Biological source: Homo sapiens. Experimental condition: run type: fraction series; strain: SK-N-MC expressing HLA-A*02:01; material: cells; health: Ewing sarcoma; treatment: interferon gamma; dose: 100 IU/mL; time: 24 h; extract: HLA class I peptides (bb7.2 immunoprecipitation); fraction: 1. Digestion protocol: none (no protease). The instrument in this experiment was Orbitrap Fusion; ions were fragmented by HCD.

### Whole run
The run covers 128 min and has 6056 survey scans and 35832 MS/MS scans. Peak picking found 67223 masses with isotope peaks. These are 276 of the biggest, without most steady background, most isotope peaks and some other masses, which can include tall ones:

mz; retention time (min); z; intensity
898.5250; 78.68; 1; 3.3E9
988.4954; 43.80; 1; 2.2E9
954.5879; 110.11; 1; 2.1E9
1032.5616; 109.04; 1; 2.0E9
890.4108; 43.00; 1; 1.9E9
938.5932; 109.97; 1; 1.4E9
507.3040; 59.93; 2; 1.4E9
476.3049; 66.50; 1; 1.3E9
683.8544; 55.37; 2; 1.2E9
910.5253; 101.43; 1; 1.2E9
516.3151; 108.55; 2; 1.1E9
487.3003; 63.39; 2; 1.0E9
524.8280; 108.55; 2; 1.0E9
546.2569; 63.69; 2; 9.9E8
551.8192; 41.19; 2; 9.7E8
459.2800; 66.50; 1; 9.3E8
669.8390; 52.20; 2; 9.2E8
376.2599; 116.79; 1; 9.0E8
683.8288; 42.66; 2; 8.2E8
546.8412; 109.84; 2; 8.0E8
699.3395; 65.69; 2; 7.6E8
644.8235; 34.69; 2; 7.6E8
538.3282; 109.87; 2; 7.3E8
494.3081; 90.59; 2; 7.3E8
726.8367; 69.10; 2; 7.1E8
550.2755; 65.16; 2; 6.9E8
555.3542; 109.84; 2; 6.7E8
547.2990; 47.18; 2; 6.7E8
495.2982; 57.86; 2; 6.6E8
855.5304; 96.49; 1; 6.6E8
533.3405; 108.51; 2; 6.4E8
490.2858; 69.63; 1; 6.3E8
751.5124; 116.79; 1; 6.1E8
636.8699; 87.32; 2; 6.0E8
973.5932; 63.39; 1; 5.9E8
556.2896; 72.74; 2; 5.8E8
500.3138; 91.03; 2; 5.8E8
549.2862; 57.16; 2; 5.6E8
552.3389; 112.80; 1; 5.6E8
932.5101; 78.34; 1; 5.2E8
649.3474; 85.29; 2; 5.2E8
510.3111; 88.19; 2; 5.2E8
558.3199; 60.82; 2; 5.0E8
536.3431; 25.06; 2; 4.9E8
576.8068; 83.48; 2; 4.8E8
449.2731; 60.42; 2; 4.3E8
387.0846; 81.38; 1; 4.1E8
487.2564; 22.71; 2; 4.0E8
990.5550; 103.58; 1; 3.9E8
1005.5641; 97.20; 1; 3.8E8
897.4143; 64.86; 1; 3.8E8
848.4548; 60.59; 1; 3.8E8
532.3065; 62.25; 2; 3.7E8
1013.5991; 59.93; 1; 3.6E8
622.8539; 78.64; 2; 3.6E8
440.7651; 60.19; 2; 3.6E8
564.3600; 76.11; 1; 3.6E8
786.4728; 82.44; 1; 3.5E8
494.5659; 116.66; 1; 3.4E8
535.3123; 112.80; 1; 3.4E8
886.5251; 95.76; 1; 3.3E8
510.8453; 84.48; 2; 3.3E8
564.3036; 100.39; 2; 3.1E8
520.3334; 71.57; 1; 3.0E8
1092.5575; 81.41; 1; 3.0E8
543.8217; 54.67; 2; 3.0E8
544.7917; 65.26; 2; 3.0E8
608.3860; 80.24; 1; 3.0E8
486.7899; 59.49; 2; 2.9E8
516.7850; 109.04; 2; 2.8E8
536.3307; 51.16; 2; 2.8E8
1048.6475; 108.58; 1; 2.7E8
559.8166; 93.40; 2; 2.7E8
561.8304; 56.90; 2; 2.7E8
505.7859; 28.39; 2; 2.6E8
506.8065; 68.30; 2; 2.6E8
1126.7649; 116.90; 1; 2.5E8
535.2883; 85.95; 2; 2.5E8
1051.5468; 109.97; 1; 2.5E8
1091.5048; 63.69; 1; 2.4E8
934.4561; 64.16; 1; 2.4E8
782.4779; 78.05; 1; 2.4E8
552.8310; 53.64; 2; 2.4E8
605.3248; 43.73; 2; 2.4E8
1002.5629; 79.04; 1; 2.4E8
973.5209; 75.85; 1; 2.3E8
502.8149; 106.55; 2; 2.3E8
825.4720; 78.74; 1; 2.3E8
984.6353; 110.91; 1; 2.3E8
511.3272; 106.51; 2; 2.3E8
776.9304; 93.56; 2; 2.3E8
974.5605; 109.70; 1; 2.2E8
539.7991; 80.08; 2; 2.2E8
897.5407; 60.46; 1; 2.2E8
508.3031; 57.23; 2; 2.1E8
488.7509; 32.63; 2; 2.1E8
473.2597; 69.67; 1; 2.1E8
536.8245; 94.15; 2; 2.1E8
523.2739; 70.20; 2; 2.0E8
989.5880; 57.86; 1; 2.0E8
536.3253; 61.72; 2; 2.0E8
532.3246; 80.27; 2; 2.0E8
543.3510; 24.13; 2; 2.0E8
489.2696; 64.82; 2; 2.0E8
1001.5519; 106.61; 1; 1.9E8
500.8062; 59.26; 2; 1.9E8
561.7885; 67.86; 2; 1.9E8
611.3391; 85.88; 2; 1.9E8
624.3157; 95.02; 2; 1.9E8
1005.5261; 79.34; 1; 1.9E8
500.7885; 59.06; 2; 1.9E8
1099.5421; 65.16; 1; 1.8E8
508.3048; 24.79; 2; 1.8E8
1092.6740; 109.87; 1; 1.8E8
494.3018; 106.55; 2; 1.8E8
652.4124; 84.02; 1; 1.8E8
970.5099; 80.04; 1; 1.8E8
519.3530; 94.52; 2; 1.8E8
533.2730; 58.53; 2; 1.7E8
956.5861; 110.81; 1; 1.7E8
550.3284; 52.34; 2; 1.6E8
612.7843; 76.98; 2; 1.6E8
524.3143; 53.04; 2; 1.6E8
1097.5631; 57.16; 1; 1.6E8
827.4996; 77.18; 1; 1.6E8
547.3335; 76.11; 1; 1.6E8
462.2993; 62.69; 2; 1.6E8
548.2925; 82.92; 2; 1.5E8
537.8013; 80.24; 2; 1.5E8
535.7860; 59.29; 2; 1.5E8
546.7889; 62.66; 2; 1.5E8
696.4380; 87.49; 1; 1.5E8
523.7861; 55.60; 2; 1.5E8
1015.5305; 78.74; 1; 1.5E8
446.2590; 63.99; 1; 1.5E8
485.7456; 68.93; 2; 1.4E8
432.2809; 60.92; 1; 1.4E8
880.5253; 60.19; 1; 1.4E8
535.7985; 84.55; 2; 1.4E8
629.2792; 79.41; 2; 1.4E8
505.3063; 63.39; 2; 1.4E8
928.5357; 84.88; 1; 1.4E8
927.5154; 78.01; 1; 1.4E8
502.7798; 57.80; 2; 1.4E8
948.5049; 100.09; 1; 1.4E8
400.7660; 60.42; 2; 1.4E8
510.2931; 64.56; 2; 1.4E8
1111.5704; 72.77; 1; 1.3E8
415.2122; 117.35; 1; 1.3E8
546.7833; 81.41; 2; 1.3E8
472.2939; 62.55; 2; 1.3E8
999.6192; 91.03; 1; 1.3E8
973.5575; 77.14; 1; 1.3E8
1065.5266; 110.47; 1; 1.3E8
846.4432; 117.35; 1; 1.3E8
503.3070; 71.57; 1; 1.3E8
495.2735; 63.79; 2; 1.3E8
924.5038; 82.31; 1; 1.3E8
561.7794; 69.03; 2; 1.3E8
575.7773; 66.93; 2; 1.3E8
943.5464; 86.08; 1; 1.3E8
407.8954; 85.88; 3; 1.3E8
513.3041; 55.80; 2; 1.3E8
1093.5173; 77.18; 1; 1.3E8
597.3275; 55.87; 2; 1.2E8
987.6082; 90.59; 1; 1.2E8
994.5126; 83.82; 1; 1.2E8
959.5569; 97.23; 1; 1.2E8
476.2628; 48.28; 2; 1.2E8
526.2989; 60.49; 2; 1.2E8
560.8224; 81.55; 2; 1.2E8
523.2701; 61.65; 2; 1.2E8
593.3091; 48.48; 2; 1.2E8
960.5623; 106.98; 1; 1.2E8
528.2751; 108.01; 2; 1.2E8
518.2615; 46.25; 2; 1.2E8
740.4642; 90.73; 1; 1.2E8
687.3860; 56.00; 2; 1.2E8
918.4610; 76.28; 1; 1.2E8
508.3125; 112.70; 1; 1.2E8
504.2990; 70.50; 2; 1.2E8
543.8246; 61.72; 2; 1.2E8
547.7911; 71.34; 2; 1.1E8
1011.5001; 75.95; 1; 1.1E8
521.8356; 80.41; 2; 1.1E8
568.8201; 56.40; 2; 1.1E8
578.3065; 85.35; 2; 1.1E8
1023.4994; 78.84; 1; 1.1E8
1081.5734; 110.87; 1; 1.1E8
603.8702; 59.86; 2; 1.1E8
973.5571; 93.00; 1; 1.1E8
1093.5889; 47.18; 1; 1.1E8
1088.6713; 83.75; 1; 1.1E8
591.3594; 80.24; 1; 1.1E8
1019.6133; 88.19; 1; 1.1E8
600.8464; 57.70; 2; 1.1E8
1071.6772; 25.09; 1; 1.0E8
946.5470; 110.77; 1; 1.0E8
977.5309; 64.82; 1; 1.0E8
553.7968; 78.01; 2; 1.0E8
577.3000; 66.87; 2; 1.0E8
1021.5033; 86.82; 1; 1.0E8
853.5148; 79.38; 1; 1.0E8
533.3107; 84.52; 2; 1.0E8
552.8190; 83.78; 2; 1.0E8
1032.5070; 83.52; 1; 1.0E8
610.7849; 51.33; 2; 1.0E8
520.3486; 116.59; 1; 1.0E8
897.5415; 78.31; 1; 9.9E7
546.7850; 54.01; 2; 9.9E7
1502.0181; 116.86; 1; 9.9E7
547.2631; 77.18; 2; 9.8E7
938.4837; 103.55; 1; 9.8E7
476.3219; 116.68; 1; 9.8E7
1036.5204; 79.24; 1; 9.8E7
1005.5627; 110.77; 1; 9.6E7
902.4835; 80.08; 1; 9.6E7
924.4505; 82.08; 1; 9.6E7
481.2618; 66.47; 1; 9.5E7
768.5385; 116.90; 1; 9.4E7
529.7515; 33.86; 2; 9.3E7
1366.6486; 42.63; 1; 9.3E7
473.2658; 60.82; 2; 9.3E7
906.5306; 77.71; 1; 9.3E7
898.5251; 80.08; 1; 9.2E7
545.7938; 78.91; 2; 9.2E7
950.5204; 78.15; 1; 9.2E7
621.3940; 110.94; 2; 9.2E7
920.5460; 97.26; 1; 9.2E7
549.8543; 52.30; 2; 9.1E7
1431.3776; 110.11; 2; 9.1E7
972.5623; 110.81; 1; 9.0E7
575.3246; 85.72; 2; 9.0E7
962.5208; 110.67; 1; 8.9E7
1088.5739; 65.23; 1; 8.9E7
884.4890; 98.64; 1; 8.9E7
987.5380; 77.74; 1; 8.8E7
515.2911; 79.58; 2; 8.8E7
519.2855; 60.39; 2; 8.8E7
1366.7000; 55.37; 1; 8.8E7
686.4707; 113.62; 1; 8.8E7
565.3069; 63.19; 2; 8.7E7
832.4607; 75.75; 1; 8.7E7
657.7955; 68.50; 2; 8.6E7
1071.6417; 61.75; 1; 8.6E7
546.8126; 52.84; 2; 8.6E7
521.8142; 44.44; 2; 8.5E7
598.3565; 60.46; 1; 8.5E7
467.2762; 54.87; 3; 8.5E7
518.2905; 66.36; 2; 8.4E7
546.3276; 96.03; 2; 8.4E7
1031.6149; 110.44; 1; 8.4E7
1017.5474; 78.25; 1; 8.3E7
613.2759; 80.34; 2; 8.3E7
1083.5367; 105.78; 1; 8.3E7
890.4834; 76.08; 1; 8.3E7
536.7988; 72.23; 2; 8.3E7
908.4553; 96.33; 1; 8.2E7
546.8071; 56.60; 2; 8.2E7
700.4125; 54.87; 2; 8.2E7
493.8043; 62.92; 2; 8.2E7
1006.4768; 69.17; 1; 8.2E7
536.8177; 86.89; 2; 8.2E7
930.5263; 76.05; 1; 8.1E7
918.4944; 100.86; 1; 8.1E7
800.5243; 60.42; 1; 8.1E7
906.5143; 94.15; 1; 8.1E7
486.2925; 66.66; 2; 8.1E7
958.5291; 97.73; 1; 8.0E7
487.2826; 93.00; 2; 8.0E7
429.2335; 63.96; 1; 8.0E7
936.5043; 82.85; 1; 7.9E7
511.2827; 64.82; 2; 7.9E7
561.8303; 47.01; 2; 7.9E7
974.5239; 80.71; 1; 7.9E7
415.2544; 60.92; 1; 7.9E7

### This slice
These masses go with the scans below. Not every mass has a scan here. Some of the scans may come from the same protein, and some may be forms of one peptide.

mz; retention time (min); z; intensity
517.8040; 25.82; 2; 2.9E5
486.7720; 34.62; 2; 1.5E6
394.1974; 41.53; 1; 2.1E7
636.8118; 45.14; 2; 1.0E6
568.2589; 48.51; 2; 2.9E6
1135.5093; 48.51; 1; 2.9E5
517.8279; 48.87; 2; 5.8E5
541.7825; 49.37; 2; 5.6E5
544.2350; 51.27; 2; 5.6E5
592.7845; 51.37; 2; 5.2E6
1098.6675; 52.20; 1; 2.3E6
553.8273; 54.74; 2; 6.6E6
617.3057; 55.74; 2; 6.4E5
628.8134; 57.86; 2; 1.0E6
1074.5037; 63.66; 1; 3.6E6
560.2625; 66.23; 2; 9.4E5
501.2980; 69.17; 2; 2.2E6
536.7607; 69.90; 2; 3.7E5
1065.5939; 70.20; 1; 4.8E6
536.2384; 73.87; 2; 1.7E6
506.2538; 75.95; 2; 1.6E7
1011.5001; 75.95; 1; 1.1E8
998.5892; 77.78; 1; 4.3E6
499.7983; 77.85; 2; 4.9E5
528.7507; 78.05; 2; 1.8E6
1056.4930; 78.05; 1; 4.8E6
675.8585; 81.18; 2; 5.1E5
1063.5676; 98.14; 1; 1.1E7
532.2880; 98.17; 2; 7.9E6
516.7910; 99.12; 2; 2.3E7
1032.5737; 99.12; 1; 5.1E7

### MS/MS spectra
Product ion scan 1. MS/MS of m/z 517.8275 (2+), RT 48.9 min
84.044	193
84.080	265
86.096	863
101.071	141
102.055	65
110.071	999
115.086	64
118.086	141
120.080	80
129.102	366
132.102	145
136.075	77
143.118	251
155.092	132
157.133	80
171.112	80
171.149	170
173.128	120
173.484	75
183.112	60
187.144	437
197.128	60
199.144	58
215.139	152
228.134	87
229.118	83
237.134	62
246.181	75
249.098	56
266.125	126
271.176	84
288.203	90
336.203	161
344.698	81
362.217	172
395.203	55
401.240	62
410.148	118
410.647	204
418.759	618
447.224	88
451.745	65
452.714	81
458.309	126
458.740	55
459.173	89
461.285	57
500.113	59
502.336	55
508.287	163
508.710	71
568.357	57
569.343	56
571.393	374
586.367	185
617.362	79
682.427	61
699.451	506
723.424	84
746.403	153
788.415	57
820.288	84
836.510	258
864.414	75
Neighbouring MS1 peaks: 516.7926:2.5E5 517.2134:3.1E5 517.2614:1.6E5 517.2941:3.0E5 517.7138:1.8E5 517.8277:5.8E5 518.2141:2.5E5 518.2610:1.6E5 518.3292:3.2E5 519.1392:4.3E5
What each peak is: Imm-Q-NH3 = 84.04, Imm-L/I = 86.10, Imm-Q = 101.07, Imm-H = 110.07, y1 = 132.10, internal GL-CO = 143.12, internal GL = 171.11, a2 = 171.15, b2 = 199.14, internal VH = 237.13, internal HQ = 266.13, y2-NH3 = 271.18, y2 = 288.20, b3 = 336.20, y7++ = 418.76, y5 = 571.39, y6-NH3 = 682.43, y6 = 699.45, y7 = 836.51
Proposed peptide: VVHQGLIRI (confidence 0.98)

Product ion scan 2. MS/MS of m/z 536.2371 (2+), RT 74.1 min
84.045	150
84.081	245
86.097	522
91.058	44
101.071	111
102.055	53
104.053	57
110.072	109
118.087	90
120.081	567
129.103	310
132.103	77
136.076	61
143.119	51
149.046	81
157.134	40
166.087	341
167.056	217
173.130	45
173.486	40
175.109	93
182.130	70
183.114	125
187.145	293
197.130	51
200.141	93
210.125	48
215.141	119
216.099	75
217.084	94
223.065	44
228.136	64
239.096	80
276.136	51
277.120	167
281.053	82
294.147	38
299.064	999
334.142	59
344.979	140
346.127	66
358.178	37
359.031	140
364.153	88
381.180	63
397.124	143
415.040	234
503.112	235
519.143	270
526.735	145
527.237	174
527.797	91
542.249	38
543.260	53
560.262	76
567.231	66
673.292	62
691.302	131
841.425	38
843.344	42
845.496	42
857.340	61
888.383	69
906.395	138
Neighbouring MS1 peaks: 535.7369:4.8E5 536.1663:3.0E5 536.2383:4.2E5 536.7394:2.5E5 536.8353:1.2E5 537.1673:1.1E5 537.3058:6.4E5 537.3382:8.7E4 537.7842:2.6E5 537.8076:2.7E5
What each peak is: Imm-E-H2O = 84.05, Imm-L/I = 86.10, Imm-Q = 101.07, Imm-E = 102.06, Imm-M = 104.05, Imm-F = 120.08, y1 = 166.09, a2 = 187.15, b2-H2O = 197.13, b2 = 215.14, y2-H2O = 276.14, y2-NH3 = 277.12, y2 = 294.15, internal SEE = 346.13, y3-NH3 = 364.15, y3 = 381.18, parent-H2O++ = 527.24, b5-H2O = 542.25, b5 = 560.26, b6-H2O = 673.29, b6 = 691.30, y7 = 857.34, b8-H2O = 888.38, b8 = 906.40
Proposed peptide: TLSEEMSQF (confidence 0.99)

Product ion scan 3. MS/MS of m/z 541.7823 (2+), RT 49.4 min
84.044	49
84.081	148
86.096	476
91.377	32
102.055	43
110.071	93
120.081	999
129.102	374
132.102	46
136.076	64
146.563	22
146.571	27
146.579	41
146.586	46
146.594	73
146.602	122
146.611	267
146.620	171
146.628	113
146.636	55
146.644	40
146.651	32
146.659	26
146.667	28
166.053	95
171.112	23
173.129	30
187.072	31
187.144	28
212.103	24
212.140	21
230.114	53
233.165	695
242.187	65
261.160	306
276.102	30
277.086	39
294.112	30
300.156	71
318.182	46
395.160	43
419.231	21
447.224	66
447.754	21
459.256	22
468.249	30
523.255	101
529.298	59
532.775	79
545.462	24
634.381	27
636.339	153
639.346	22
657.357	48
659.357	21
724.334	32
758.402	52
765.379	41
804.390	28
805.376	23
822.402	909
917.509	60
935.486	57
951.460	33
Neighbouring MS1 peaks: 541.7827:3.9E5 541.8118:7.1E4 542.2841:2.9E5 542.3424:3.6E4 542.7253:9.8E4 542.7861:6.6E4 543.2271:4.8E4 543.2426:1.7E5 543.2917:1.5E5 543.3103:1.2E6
What each peak is: Imm-E-H2O = 84.04, Imm-K-NH3 = 84.08, Imm-L/I = 86.10, Imm-E = 102.06, Imm-F = 120.08, y1 = 166.05, internal LG = 171.11, internal GE = 187.07, y2-CH4SO = 230.11, a2 = 233.17, internal LK = 242.19, b2 = 261.16, y2-H2O = 276.10, y2-NH3 = 277.09, y2 = 294.11, internal LGE = 300.16, b3 = 318.18, y3 = 395.16, a4 = 419.23, b4 = 447.22, b8++ = 459.26, y8++ = 468.25, y4 = 523.26, parent-H2O++ = 532.78, y5 = 636.34, y7-CH4SO = 758.40, y6 = 765.38, y7-H2O = 804.39, y7-NH3 = 805.38, y7 = 822.40, b8 = 917.51, y8 = 935.49
Proposed peptide: FLGELKTQM[+15.9949] (confidence 0.99)

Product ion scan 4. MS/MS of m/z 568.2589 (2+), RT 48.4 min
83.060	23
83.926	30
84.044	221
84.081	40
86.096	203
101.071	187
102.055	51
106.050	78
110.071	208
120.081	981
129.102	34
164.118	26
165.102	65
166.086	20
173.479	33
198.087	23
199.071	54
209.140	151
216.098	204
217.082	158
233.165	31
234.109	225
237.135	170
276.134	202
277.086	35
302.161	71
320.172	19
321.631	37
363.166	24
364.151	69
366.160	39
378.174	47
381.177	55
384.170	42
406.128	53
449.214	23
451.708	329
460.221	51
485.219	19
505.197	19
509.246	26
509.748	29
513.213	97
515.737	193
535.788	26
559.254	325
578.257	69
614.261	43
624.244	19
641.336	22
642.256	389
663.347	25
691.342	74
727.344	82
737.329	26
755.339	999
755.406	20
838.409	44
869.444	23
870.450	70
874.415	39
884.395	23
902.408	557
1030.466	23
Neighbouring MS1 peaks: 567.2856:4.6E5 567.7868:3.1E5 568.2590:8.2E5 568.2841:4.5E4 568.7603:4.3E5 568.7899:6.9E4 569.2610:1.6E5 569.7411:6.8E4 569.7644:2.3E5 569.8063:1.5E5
What each peak is: Imm-E-H2O = 84.04, Imm-L/I = 86.10, Imm-Q = 101.07, Imm-E = 102.06, y1 = 106.05, Imm-H = 110.07, Imm-F = 120.08, a2 = 209.14, y2-H2O = 216.10, y2-NH3 = 217.08, y2 = 234.11, b2 = 237.14, internal FQ = 276.13, internal M[+15.9949]E = 277.09, b3-CH4SO = 320.17, b5++ = 321.63, y3-H2O = 363.17, y3-NH3 = 364.15, b3-H2O = 366.16, b6++ = 378.17, y3 = 381.18, b3 = 384.17, internal M[+15.9949]EE = 406.13, b4-CH4SO = 449.21, b7++ = 451.71, a4 = 485.22, internal VM[+15.9949]EE = 505.20, b4 = 513.21, b8++ = 515.74, parent-H2O++ = 559.25, b5-CH4SO = 578.26, a5 = 614.26, b5-H2O = 624.24, b5 = 642.26, b6-CH4SO = 691.34, a6 = 727.34, b6-H2O = 737.33, b6 = 755.34, b7-CH4SO = 838.41, a7 = 874.42, b7-H2O = 884.40, b7 = 902.41, b8 = 1030.47
Proposed peptide: HVM[+15.9949]EELFQS (confidence 0.99)

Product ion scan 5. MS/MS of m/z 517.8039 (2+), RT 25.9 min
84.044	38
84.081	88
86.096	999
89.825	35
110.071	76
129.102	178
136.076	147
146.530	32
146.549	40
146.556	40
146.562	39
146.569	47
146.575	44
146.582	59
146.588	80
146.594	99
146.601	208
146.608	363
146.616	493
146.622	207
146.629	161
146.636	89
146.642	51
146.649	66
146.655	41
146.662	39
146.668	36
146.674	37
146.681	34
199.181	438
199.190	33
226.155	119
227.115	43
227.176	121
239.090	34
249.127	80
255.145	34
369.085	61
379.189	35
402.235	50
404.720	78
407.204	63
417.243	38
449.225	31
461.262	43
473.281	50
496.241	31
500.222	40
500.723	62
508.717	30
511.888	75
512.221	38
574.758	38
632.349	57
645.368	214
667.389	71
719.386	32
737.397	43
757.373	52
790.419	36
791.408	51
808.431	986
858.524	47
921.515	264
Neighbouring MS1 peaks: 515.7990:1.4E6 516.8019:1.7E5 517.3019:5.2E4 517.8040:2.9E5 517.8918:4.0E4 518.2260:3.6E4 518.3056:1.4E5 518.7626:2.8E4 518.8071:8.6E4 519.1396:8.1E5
What each peak is: Imm-K-NH3 = 84.08, Imm-L/I = 86.10, Imm-Y = 136.08, a2 = 199.18, internal PK = 226.16, b2 = 227.18, y4 = 402.24, y7++ = 404.72, internal YSR = 407.20, y8++ = 461.26, b8++ = 473.28, y6 = 645.37, y7-H2O = 790.42, y7-NH3 = 791.41, y7 = 808.43, b7 = 858.52, y8 = 921.52
Proposed peptide: ILYSRPKSA (confidence 0.95)

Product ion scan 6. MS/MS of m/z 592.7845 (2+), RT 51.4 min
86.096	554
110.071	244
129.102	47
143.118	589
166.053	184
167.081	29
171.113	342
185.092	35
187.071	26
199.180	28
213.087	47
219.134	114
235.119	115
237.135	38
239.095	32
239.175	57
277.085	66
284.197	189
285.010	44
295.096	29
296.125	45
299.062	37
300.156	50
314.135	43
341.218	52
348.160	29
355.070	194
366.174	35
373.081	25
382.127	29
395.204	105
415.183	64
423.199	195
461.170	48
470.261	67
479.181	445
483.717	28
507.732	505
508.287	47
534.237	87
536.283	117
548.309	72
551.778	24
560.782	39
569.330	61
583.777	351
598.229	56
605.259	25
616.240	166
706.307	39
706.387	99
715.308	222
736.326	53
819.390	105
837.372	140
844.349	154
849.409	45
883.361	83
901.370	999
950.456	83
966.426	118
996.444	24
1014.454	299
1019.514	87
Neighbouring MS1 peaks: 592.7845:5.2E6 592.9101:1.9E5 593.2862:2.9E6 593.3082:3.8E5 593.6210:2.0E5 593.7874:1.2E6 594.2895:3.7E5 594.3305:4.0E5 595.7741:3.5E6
What each peak is: Imm-L/I = 86.10, Imm-H = 110.07, a2 = 143.12, y1 = 166.05, internal PS-H2O = 167.08, b2 = 171.11, internal PS = 185.09, internal GE = 187.07, internal HP = 235.12, internal VH = 237.14, y2-H2O = 277.09, b3 = 284.20, y2 = 295.10, internal PSE-H2O = 296.13, internal LGE = 300.16, internal PSE = 314.14, b4 = 341.22, y3 = 382.13, y4-CH4SO = 415.18, internal GEVH = 423.20, y4-H2O = 461.17, b5 = 470.26, y4 = 479.18, y9++ = 507.73, parent-CH4SO++ = 560.78, b6 = 569.33, parent-H2O++ = 583.78, y5-H2O = 598.23, y5 = 616.24, b7 = 706.39, y6 = 715.31, y8-CH4SO = 837.37, y7 = 844.35, y8-H2O = 883.36, y8 = 901.37, y9-CH4SO = 950.46, y9-H2O = 996.44, y9 = 1014.45, b10 = 1019.51
Proposed peptide: GLLGEVHPSEM[+15.9949] (confidence 0.99)
Probably mixed in: KTMEDTLM[+15.9949]TV (2+, m/z 592.78): y2 = 219.13, b5 = 605.26, b6 = 706.31, b7 = 819.39, b8 = 966.43

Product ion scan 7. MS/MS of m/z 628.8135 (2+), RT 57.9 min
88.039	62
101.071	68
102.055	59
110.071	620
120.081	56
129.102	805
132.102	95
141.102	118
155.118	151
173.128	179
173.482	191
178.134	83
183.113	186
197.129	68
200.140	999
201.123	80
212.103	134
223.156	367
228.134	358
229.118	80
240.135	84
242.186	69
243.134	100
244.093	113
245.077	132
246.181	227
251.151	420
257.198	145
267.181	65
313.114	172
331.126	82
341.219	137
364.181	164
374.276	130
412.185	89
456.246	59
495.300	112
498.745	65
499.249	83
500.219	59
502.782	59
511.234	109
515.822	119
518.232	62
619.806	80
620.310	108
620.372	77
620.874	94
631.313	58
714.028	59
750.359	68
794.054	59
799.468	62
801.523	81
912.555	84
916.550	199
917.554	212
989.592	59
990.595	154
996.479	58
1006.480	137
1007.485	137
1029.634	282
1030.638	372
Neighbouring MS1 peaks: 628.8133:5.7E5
What each peak is: Imm-D = 88.04, Imm-E = 102.06, Imm-H = 110.07, y1 = 132.10, a2 = 223.16, y2-H2O = 243.13, b2 = 251.15, b3-H2O = 364.18, b8++ = 498.75, b4 = 511.23, internal MEKE = 518.23, parent-H2O++ = 619.81, parent-H2O++ iso1 = 620.31, b6-H2O = 750.36, b8 = 996.48, y8 = 1006.48, y8 iso1 = 1007.49
Proposed peptide: HLMEKELDEL (confidence 0.90)
Probably mixed in: NLLDQSVIKKV (2+, m/z 628.88): b2 = 228.13, y2 = 246.18, b3 = 341.22, y3 = 374.28, b4 = 456.25, y7 = 801.52, y8 = 916.55, y9 = 1029.63

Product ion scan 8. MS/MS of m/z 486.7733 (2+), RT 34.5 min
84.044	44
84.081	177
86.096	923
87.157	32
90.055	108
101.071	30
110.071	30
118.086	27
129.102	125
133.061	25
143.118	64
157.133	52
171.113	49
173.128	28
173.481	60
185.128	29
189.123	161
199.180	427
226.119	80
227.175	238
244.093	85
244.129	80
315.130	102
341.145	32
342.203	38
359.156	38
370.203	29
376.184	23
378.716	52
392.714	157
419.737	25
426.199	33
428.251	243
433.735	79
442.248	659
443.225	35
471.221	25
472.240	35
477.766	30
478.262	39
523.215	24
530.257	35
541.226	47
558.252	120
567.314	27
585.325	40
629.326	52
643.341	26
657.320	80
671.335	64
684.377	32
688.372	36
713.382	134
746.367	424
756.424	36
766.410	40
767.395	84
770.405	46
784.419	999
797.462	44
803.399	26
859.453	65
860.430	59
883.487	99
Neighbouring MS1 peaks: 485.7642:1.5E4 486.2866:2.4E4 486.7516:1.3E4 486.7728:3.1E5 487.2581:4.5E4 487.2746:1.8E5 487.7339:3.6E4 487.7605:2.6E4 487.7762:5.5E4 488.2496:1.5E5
What each peak is: Imm-Q-NH3 = 84.04, Imm-K-NH3 = 84.08, Imm-L/I = 86.10, y1 = 90.06, Imm-Q = 101.07, y2-H2O = 171.11, y2 = 189.12, a2 = 199.18, b2 = 227.18, internal DQ = 244.09, internal DK = 244.13, internal DQA = 315.13, b3 = 342.20, internal DKD = 359.16, b7++ = 392.71, b8-NH3++ = 433.74, b8++ = 442.25, internal KDQA = 443.23, internal LDKD = 472.24, parent-H2O++ = 477.77, parent-NH3++ = 478.26, b5-H2O = 567.31, b5 = 585.33, b6 = 713.38, y7 = 746.37, a7 = 756.42, b7-H2O = 766.41, b7-NH3 = 767.40, b7 = 784.42, y8 = 859.45, b8 = 883.49
Proposed peptide: LLDKDQAVA (confidence 0.99)

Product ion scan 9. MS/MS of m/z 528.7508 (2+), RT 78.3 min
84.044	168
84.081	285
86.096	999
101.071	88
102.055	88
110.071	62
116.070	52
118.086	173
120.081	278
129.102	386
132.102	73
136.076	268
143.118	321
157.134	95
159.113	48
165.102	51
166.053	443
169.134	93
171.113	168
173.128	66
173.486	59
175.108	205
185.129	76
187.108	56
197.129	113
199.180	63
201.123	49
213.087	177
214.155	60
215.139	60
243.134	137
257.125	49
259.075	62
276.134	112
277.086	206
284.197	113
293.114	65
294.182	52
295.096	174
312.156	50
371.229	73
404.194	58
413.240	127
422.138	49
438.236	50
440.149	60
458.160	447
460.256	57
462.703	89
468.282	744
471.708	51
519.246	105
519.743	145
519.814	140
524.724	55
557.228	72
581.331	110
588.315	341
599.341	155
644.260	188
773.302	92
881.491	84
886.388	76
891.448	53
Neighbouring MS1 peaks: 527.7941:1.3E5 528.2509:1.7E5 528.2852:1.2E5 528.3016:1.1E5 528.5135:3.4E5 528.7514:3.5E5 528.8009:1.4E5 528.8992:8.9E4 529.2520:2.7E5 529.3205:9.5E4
What each peak is: Imm-E-H2O = 84.04, Imm-L/I = 86.10, Imm-E = 102.06, Imm-Y = 136.08, a2 = 143.12, internal SV-CO = 159.11, y1 = 166.05, b2 = 171.11, internal SV = 187.11, internal LE-CO = 215.14, internal LE = 243.13, y2-H2O = 277.09, b3 = 284.20, internal YE = 293.11, y2 = 295.10, b4 = 413.24, y3-H2O = 440.15, y3 = 458.16, parent-H2O++ = 519.74, y4 = 557.23, b6-H2O = 581.33, b6 = 599.34, y5 = 644.26, y6 = 773.30, y7 = 886.39, b8 = 891.45
Proposed peptide: GLLESVYEM[+15.9949] (confidence 0.99)

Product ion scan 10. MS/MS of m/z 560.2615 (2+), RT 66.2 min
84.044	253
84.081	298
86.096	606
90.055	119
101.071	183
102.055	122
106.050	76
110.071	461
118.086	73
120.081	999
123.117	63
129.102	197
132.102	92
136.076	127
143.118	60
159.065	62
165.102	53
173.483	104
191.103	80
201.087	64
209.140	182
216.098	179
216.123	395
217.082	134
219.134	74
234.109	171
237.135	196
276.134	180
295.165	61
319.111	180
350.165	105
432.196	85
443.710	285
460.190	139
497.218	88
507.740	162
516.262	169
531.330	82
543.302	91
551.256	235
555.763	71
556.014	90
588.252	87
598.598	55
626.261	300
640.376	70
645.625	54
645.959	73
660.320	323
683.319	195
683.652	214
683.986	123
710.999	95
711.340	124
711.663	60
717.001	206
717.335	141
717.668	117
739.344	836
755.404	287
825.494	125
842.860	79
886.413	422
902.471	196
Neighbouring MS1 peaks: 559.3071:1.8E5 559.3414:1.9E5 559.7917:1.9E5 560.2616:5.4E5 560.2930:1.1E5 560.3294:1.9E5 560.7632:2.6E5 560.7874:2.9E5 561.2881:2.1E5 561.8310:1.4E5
Relative to scan 4, this peptide measures about 15.99 Da lighter. Shared peaks include scan 4's b2, y1 and y2. Moved by the same mass, divided by the ion's charge: that scan's b4 to 497.22, b5 to 626.26, b6 to 739.34, b7 to 886.41, b7++ to 443.71.
What each peak is: Imm-E-H2O = 84.04, Imm-L/I = 86.10, Imm-Q = 101.07, Imm-E = 102.06, y1 = 106.05, Imm-H = 110.07, Imm-F = 120.08, a2 = 209.14, y2-H2O = 216.10, y2-NH3 = 217.08, y2 = 234.11, b2 = 237.14, internal FQ = 276.13, b3-H2O = 350.17, b7++ = 443.71, b4 = 497.22, b8++ = 507.74, parent-H2O++ = 551.26, b5 = 626.26, b6 = 739.34, b7 = 886.41
Proposed peptide: HVMEELFQS (confidence 0.99)

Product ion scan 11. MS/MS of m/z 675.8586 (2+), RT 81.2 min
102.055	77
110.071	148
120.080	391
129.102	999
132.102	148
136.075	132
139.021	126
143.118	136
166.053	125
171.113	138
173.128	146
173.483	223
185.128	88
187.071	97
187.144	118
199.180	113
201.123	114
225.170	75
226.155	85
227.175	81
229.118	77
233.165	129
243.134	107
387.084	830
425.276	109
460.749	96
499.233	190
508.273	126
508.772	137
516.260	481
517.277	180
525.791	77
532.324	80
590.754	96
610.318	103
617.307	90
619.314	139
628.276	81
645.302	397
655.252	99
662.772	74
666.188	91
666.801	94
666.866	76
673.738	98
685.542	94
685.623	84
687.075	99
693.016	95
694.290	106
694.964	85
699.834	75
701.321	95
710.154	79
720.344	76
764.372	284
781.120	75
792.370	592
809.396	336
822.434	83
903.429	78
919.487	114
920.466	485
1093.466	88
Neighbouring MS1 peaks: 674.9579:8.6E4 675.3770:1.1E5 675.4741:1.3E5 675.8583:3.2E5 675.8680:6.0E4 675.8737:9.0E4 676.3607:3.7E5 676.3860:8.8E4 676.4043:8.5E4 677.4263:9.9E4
What each peak is: Imm-E = 102.06, Imm-F = 120.08, y1 = 132.10, y2-H2O = 243.13, b4-NH3 = 499.23, b8-H2O++ = 508.27, b8-H2O++ iso1 = 508.77, b4 = 516.26, b8++ = 517.28, a5 = 617.31, b5-NH3 = 628.28, b5 = 645.30, a6 = 764.37, b6 = 792.37, b7 = 920.47
Proposed peptide: RLMDEFKIGEL (confidence 0.99)

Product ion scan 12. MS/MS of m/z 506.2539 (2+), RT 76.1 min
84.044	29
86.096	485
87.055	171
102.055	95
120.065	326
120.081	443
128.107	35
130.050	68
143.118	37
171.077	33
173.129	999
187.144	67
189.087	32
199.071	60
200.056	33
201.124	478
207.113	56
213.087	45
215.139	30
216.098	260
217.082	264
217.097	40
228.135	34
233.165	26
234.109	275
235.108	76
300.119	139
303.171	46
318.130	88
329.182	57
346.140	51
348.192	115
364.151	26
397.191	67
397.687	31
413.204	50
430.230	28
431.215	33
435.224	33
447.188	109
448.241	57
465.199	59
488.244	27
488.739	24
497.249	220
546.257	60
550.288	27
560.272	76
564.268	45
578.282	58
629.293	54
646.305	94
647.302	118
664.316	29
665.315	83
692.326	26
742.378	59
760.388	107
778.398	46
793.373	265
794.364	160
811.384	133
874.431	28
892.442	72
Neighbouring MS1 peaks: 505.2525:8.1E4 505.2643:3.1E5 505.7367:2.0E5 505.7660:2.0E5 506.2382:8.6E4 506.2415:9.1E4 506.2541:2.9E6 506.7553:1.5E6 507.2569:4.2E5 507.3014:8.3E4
What each peak is: Imm-E-H2O = 84.04, Imm-L/I = 86.10, Imm-N = 87.06, y1-H2O = 102.06, y1 = 120.07, Imm-F = 120.08, a2 = 173.13, internal TI-CO = 187.14, b2 = 201.12, internal FS-CO = 207.11, internal TI = 215.14, y2-H2O = 216.10, y2-NH3 = 217.08, internal FS-H2O = 217.10, internal IN = 228.14, y2 = 234.11, internal FS = 235.11, internal SET-H2O = 300.12, internal SET = 318.13, y3-H2O = 329.18, internal FSE-H2O = 346.14, b3 = 348.19, internal FSE = 364.15, y4-H2O = 430.23, y4-NH3 = 431.22, b4 = 435.22, y4 = 448.24, internal FSET = 465.20, parent-H2O++ = 497.25, b5-H2O = 546.26, b5 = 564.27, y6-H2O = 646.31, b6-H2O = 647.30, y6 = 664.32, b6 = 665.32, b7-H2O = 760.39, b7 = 778.40, y7-H2O = 793.37, y7-NH3 = 794.36, y7 = 811.38, b8-H2O = 874.43, b8 = 892.44
Proposed peptide: SLFSETINT (confidence 0.99)

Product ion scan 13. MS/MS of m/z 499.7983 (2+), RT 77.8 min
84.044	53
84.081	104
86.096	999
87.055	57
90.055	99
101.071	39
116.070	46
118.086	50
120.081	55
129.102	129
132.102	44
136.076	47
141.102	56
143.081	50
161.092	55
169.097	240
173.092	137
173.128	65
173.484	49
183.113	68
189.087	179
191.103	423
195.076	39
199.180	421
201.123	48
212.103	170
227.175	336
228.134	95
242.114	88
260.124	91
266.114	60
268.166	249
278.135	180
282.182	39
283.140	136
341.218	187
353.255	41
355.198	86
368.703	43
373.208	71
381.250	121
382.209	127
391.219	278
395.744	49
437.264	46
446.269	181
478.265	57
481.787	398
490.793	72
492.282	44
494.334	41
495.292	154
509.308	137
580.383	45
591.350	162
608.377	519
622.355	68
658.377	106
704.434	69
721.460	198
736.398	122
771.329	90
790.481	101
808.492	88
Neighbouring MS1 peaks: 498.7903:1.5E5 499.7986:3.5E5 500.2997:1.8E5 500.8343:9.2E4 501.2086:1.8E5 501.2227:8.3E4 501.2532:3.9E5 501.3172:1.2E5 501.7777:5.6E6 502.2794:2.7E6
What each peak is: Imm-L/I = 86.10, Imm-N = 87.06, y1 = 90.06, internal PA-CO = 141.10, internal ST-CO = 161.09, internal PA = 169.10, y2-H2O = 173.09, internal LS-CO = 173.13, internal LS-H2O = 183.11, internal ST = 189.09, y2 = 191.10, a2 = 199.18, internal LS = 201.12, internal NP = 212.10, b2 = 227.18, internal LN = 228.13, y3-H2O = 260.12, internal PAV = 268.17, y3 = 278.14, internal NPA = 283.14, b3 = 341.22, y4-H2O = 373.21, internal PAVL = 381.25, internal NPAV = 382.21, y4 = 391.22, parent-H2O++ = 490.79, b5-NH3 = 492.28, b5 = 509.31, a6 = 580.38, b6-NH3 = 591.35, b6 = 608.38, y7 = 658.38, b7-NH3 = 704.43, b7 = 721.46, b8-H2O = 790.48, b8 = 808.49
Proposed peptide: LLNPAVLSTA (confidence 0.99)

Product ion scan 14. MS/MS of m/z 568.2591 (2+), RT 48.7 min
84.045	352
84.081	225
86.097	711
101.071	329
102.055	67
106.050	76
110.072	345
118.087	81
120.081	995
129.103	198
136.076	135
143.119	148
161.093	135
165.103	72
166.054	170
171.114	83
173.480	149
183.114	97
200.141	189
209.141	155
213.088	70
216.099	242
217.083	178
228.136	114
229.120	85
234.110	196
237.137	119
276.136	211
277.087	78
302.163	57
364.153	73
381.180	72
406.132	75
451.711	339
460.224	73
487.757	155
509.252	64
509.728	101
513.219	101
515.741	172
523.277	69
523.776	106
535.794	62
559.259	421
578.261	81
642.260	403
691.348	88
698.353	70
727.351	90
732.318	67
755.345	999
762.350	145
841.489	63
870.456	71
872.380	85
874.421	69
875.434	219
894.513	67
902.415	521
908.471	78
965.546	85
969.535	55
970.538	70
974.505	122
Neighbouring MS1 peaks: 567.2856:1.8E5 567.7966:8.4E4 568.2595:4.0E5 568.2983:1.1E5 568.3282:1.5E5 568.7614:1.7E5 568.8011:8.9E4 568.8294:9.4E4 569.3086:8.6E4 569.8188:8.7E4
Same precursor as scan 4 and at about the same time. Recurring here: that scan's b5, b6, b7, b7++, b8++, y1, y2 and y3.
What each peak is: Imm-E-H2O = 84.05, Imm-L/I = 86.10, Imm-Q = 101.07, Imm-E = 102.06, y1 = 106.05, Imm-H = 110.07, Imm-F = 120.08, a2 = 209.14, y2-H2O = 216.10, y2-NH3 = 217.08, y2 = 234.11, b2 = 237.14, internal FQ = 276.14, internal M[+15.9949]E = 277.09, y3-NH3 = 364.15, y3 = 381.18, internal M[+15.9949]EE = 406.13, b7++ = 451.71, b4 = 513.22, b8++ = 515.74, parent-H2O++ = 559.26, b5-CH4SO = 578.26, b5 = 642.26, b6-CH4SO = 691.35, a6 = 727.35, b6 = 755.35, a7 = 874.42, b7 = 902.42
Proposed peptide: HVM[+15.9949]EELFQS (confidence 0.99)

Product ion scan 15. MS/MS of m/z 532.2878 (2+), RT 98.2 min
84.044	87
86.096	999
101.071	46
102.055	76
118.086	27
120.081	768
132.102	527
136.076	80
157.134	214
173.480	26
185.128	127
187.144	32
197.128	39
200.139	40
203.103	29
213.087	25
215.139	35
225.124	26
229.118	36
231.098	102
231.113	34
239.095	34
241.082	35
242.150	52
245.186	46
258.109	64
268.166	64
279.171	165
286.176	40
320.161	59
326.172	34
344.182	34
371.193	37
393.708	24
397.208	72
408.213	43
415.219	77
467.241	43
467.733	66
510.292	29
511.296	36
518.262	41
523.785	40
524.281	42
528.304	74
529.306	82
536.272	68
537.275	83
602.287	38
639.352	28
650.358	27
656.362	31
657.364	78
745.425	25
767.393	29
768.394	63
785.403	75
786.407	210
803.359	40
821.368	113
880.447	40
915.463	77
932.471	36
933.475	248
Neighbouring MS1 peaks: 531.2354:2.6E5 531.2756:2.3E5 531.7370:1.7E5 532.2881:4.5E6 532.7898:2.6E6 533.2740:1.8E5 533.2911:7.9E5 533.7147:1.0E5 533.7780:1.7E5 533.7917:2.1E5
What each peak is: Imm-E-H2O = 84.04, Imm-L/I = 86.10, Imm-Q = 101.07, Imm-E = 102.06, Imm-F = 120.08, y1 = 132.10, a2 = 157.13, b2 = 185.13, internal LT-CO = 187.14, internal LT-H2O = 197.13, internal TE-CO = 203.10, internal TE-H2O = 213.09, internal LT = 215.14, internal TE = 231.10, internal IQ = 242.15, internal QE = 258.11, b3-H2O = 268.17, y2 = 279.17, b3 = 286.18, internal LTE-H2O = 326.17, internal LTE = 344.18, internal EIQ = 371.19, b4-H2O = 397.21, y3 = 408.21, b4 = 415.22, b5-H2O = 510.29, y4-H2O = 518.26, b5 = 528.30, y4 = 536.27, b6 = 656.36, b7-H2O = 767.39, b7 = 785.40, b8 = 932.47
Proposed peptide: ALTEIQEFI (confidence 0.99)

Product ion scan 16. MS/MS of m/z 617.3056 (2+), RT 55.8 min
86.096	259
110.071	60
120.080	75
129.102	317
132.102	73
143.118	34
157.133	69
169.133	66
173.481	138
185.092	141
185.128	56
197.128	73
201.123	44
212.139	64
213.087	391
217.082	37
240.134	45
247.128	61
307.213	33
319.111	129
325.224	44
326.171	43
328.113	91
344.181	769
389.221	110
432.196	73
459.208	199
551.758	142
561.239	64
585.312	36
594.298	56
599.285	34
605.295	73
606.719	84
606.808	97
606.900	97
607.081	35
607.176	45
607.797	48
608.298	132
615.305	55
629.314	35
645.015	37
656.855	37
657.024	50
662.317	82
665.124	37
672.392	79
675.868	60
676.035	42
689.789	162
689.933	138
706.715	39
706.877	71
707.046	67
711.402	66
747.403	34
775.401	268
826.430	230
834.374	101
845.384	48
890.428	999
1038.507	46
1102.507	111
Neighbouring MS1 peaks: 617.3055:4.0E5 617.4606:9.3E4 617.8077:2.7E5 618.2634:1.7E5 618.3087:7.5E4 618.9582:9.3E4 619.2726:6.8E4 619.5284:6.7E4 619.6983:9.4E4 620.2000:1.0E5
What each peak is: Imm-L/I = 86.10, y1 = 132.10, internal DP-CO = 185.09, internal IS = 201.12, b2-CH4SO = 212.14, internal DP = 213.09, internal SE = 217.08, y2 = 247.13, b3-CH4SO = 325.22, y3-H2O = 326.17, internal DPD = 328.11, y3 = 344.18, b3 = 389.22, y4 = 459.21, b10++ = 551.76, b5 = 605.30, parent-H2O++ = 608.30, y6 = 629.31, b6 = 662.32, b7-CH4SO = 711.40, a7 = 747.40, b7 = 775.40, b8-CH4SO = 826.43, y8 = 845.38, b8 = 890.43, b10-CH4SO = 1038.51, b10 = 1102.51
Proposed peptide: KM[+15.9949]ISEGLDPDL (confidence 0.99)

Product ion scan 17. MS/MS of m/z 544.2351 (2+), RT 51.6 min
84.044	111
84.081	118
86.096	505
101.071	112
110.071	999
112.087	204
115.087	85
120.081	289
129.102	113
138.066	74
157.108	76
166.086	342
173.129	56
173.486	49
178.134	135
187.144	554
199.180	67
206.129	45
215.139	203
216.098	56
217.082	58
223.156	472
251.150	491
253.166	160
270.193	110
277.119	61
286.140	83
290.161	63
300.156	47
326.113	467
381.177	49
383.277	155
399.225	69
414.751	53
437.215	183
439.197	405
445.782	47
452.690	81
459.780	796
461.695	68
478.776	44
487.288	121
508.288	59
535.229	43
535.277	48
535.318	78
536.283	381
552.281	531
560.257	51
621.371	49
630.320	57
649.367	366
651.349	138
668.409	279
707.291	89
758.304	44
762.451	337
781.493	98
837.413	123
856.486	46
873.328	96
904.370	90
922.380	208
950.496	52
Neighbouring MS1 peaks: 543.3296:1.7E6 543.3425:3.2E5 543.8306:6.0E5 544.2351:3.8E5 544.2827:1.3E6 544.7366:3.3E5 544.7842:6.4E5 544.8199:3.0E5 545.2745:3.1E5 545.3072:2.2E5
Against scan 2, this peptide measures about 16.00 Da heavier. Shared peaks include that scan's b2, b5, y1 and y3. Moved by the same mass: scan 2's b6 to 707.29, b8 to 922.38, y7 to 873.33.
What each peak is: Imm-E-H2O = 84.04, Imm-L/I = 86.10, Imm-Q = 101.07, Imm-F = 120.08, y1 = 166.09, a2 = 187.14, b2 = 215.14, y2-NH3 = 277.12, y3 = 381.18, parent-H2O++ = 535.23, b5 = 560.26, b6 = 707.29, y7 = 873.33, b8-H2O = 904.37, b8 = 922.38
Proposed peptide: TLSEEM[+15.9949]SQF (confidence 0.99)

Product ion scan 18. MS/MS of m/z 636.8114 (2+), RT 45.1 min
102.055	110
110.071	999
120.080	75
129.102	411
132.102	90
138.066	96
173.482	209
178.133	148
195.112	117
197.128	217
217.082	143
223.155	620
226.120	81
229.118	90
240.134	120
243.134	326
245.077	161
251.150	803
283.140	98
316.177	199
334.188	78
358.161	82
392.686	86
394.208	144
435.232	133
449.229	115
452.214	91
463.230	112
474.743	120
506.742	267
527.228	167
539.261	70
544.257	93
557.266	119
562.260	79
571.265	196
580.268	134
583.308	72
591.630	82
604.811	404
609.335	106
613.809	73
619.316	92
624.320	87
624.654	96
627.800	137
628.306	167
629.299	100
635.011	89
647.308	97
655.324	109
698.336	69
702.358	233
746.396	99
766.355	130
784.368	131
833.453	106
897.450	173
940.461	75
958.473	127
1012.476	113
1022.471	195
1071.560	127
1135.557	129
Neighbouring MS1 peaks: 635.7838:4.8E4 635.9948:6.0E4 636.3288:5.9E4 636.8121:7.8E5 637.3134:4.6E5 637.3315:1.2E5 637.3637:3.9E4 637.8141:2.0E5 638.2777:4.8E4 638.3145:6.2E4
Compared with scan 7, this peptide measures about 16.00 Da heavier. Recurring here: scan 7's b2 and y1. Moved by the same mass, divided by the ion's charge: scan 7's b4 to 527.23, b8 to 1012.48, b8++ to 506.74, y8 to 1022.47.
What each peak is: Imm-E = 102.06, Imm-H = 110.07, y1 = 132.10, internal DE-CO = 217.08, a2 = 223.16, internal LD = 229.12, y2-H2O = 243.13, internal DE = 245.08, b2 = 251.15, b3-CH4SO = 334.19, y3-H2O = 358.16, b6++ = 392.69, b7++ = 449.23, b4-CH4SO = 463.23, b8++ = 506.74, b4 = 527.23, b9-H2O++ = 562.26, b9++ = 571.27, parent-CH4SO++ = 604.81, parent-H2O++ = 627.80, parent-H2O++ iso1 = 628.31, b5 = 655.32, y6 = 746.40, b6-H2O = 766.36, b6 = 784.37, b7-CH4SO = 833.45, b7 = 897.45, y8-CH4SO = 958.47, b8 = 1012.48, y8 = 1022.47, y9-CH4SO = 1071.56, y9 = 1135.56
Proposed peptide: HLM[+15.9949]EKELDEL (confidence 0.99)

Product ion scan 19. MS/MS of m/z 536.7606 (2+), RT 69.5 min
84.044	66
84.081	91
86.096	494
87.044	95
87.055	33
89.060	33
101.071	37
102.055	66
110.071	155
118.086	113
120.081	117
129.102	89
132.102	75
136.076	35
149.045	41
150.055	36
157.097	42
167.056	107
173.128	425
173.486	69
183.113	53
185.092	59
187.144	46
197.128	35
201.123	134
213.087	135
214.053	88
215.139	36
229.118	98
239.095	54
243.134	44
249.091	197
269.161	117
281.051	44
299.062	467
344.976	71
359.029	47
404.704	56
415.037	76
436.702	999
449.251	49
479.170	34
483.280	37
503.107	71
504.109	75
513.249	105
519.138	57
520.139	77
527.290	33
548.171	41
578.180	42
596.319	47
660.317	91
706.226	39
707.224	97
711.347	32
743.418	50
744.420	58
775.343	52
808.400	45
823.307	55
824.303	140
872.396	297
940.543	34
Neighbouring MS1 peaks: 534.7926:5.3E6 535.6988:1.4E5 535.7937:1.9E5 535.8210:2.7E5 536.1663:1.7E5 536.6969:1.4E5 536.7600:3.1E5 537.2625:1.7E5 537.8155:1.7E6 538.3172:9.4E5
What each peak is: Imm-L/I = 86.10, Imm-H = 110.07, Imm-F = 120.08, y1 = 132.10, a2 = 173.13, b2-H2O = 183.11, internal PD-CO = 185.09, b2 = 201.12, internal PD = 213.09, y2 = 269.16, y7-CH4SO++ = 404.70, y7++ = 436.70, y4-CH4SO = 449.25, y4 = 513.25, y5-CH4SO = 596.32, y5 = 660.32, y6-CH4SO = 711.35, y6 = 775.34, y7-CH4SO = 808.40, y7 = 872.40
Proposed peptide: SIPDFPM[+15.9949]HL (confidence 0.95)

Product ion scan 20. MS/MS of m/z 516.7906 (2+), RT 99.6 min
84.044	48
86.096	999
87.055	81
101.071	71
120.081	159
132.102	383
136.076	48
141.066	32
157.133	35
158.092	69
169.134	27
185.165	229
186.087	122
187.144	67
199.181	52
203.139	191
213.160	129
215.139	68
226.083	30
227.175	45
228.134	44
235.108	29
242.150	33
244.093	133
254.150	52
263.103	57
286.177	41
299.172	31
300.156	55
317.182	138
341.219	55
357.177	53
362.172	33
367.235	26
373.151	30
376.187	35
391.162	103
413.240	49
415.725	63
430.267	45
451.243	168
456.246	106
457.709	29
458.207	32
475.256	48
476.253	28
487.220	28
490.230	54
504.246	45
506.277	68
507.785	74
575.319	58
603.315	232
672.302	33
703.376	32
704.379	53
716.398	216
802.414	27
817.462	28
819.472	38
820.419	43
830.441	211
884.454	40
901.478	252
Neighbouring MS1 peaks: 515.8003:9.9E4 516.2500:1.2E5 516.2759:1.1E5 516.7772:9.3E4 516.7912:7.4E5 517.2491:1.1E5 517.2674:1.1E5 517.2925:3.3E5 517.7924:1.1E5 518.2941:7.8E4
What each peak is: Imm-Q-NH3 = 84.04, Imm-L/I = 86.10, Imm-N = 87.06, Imm-Q = 101.07, Imm-F = 120.08, y1 = 132.10, internal NA-CO = 158.09, a2 = 185.17, internal NA = 186.09, y2 = 203.14, b2 = 213.16, internal IN = 228.13, internal DF-CO = 235.11, internal IQ = 242.15, internal QD = 244.09, internal DF = 263.10, y3-H2O = 299.17, y3-NH3 = 300.16, y3 = 317.18, b3 = 341.22, internal IQD = 357.18, internal DFI = 376.19, internal QDF = 391.16, y4-NH3 = 413.24, y4 = 430.27, b4 = 456.25, internal DFIN = 490.23, internal IQDF = 504.25, parent-H2O++ = 507.79, a5 = 575.32, b5 = 603.32, b6 = 716.40, y7-H2O = 802.41, y7 = 820.42, b7 = 830.44, b8-NH3 = 884.45, b8 = 901.48
Proposed peptide: VIQDFINAL (confidence 0.99)

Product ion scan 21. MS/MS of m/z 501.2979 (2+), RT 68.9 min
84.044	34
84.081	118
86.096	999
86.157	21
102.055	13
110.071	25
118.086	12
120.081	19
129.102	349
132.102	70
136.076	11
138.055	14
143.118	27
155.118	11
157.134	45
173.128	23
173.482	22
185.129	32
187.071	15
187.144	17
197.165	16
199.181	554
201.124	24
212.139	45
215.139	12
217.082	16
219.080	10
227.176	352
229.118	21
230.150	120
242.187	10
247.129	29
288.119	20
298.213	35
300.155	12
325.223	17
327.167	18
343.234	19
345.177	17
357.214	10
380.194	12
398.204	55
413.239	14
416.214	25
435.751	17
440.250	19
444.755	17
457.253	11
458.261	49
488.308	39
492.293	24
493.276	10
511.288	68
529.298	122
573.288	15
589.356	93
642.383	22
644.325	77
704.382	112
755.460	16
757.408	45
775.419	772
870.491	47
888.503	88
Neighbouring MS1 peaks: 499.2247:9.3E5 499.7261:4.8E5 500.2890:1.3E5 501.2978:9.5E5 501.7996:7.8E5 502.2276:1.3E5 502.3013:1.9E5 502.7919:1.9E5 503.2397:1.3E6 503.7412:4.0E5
What each peak is: Imm-K-NH3 = 84.08, Imm-L/I = 86.10, y1 = 132.10, internal LA-CO = 157.13, internal LA = 185.13, internal AD = 187.07, a2 = 199.18, internal TK-H2O = 212.14, internal DT = 217.08, b2 = 227.18, y2-H2O = 229.12, internal TK = 230.15, internal KL = 242.19, y2 = 247.13, internal ADT = 288.12, b3 = 298.21, internal LAD = 300.16, internal TKL-H2O = 325.22, internal DTK-H2O = 327.17, internal TKL = 343.23, internal DTK = 345.18, internal KLD = 357.21, b4 = 413.24, internal ADTK = 416.21, b8++ = 435.75, y8++ = 444.76, internal DTKL = 458.26, y4 = 488.31, parent-H2O++ = 492.29, y5 = 589.36, b6 = 642.38, y6 = 704.38, b7 = 755.46, y7-H2O = 757.41, y7 = 775.42, b8 = 870.49, y8 = 888.50
Proposed peptide: LLADTKLDL (confidence 0.99)

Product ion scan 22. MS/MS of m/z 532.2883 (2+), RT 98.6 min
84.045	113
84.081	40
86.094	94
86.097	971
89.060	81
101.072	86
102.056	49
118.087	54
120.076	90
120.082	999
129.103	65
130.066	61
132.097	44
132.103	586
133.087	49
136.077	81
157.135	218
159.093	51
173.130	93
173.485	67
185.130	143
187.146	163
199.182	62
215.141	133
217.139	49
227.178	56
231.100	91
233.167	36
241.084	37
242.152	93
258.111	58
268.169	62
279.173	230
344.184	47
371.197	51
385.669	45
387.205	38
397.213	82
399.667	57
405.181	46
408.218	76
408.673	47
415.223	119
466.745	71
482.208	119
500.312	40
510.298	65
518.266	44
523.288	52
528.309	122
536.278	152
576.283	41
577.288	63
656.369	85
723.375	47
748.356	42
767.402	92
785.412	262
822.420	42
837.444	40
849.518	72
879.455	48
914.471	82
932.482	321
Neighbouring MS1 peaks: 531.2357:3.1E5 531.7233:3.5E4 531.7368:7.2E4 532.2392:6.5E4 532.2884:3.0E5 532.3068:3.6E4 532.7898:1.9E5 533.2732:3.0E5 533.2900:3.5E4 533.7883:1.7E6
The same precursor as scan 15 and at about the same time. Shared peaks include that scan's b5, b6, b7, b8, y1, y2, y3 and y4.
What each peak is: Imm-E-H2O = 84.05, Imm-L/I = 86.10, Imm-Q = 101.07, Imm-E = 102.06, Imm-F = 120.08, y1 = 132.10, a2 = 157.14, b2 = 185.13, internal LT-CO = 187.15, internal LT = 215.14, internal TE = 231.10, internal IQ = 242.15, internal QE = 258.11, b3-H2O = 268.17, y2 = 279.17, internal LTE = 344.18, internal EIQ = 371.20, b4-H2O = 397.21, internal QEF = 405.18, y3 = 408.22, b4 = 415.22, a5 = 500.31, b5-H2O = 510.30, y4-H2O = 518.27, parent-H2O++ = 523.29, b5 = 528.31, y4 = 536.28, b6 = 656.37, b7-H2O = 767.40, b7 = 785.41, y7 = 879.46, b8-H2O = 914.47, b8 = 932.48
Proposed peptide: ALTEIQEFI (confidence 0.99)

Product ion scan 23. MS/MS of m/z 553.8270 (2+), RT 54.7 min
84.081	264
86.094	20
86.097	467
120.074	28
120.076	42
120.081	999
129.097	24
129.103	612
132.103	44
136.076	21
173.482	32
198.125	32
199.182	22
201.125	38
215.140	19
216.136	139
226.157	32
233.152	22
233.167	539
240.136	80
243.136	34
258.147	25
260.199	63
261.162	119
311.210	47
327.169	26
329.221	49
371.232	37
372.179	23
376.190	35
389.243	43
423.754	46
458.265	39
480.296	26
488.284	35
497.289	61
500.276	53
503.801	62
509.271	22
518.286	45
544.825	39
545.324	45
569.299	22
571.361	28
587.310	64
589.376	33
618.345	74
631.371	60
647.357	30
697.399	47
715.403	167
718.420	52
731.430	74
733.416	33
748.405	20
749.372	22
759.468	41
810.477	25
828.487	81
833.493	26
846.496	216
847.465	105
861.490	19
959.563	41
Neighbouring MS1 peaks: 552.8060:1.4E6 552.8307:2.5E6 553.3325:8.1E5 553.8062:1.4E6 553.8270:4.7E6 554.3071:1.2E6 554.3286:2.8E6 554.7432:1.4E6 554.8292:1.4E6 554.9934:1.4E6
What each peak is: Imm-K-NH3 = 84.08, Imm-L/I = 86.10, Imm-F = 120.08, y1 = 132.10, internal SK-H2O = 198.13, internal LS = 201.13, internal IE-CO = 215.14, internal SK = 216.14, a2 = 233.17, internal EK-H2O = 240.14, internal IE = 243.14, internal EK = 258.15, y2 = 260.20, b2 = 261.16, internal LSK-H2O = 311.21, internal LSK = 329.22, y3-H2O = 371.23, internal IEE = 372.18, y3 = 389.24, y7++ = 423.75, internal SKIE = 458.27, y8++ = 480.30, b8++ = 488.28, y4-H2O = 500.28, y4 = 518.29, parent-H2O++ = 544.83, parent-H2O++ iso1 = 545.32, b5-H2O = 571.36, b5 = 589.38, y5 = 631.37, b6 = 718.42, y6 = 759.47, y7-H2O = 828.49, y7 = 846.50, b7 = 847.47
Proposed peptide: FLSKIEEKL (confidence 0.99)

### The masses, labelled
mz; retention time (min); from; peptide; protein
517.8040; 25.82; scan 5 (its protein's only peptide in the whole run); ILYSRPKSA; CDC14B (or a close relative) (rests on one peptide)
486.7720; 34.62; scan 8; LLDKDQAVA; PRKDC
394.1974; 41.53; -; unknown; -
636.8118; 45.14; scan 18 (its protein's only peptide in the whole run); HLM[+15.9949]EKELDEL; CBY1 (rests on one peptide)
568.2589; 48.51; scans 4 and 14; HVM[+15.9949]EELFQS; PRKDC
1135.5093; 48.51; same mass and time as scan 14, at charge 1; HVM[+15.9949]EELFQS; PRKDC
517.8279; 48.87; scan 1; VVHQGLIRI; PRKDC
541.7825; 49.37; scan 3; FLGELKTQM[+15.9949]; PRKDC
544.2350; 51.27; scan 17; TLSEEM[+15.9949]SQF; PRKDC
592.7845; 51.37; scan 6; GLLGEVHPSEM[+15.9949]; PRKDC
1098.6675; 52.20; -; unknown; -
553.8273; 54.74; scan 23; FLSKIEEKL; PRKDC
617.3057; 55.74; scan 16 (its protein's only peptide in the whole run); KM[+15.9949]ISEGLDPDL; WASHC3 (rests on one peptide)
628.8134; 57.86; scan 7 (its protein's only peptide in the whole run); HLMEKELDEL; CBY1 (rests on one peptide)
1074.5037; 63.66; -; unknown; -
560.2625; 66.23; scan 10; HVMEELFQS; PRKDC
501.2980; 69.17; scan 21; LLADTKLDL; PRKDC
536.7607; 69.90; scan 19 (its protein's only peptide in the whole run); SIPDFPM[+15.9949]HL; PPRC1 (rests on one peptide)
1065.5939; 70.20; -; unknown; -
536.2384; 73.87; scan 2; TLSEEMSQF; PRKDC
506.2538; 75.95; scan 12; SLFSETINT; PRKDC
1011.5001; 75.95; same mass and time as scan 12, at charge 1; SLFSETINT; PRKDC
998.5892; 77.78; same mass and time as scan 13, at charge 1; LLNPAVLSTA; PRKDC
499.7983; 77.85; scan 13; LLNPAVLSTA; PRKDC
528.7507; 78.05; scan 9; GLLESVYEM[+15.9949]; PRKDC
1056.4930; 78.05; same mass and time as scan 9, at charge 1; GLLESVYEM[+15.9949]; PRKDC
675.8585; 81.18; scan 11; RLMDEFKIGEL; PRKDC
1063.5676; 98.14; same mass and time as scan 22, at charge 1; ALTEIQEFI; PRKDC
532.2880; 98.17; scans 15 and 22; ALTEIQEFI; PRKDC
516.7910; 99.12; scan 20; VIQDFINAL; PRKDC
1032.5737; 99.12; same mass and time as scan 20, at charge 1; VIQDFINAL; PRKDC

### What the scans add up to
- Scans 1, 2, 3, 4, 6, 8, 9, 10, 11, 12, 13, 14, 15, 17, 20, 21, 22 and 23: 14 peptides of DNA-dependent protein kinase catalytic subunit (PRKDC, P78527). These scans cover residues 142-152, 179-189, 200-208, 482-490, 1532-1541, 1561-1569, 1678-1686, 1772-1780, 1796-1804, 2035-2043, 3134-3142, 3189-3197, 3505-3513 and 3567-3575 of its 4128 residues.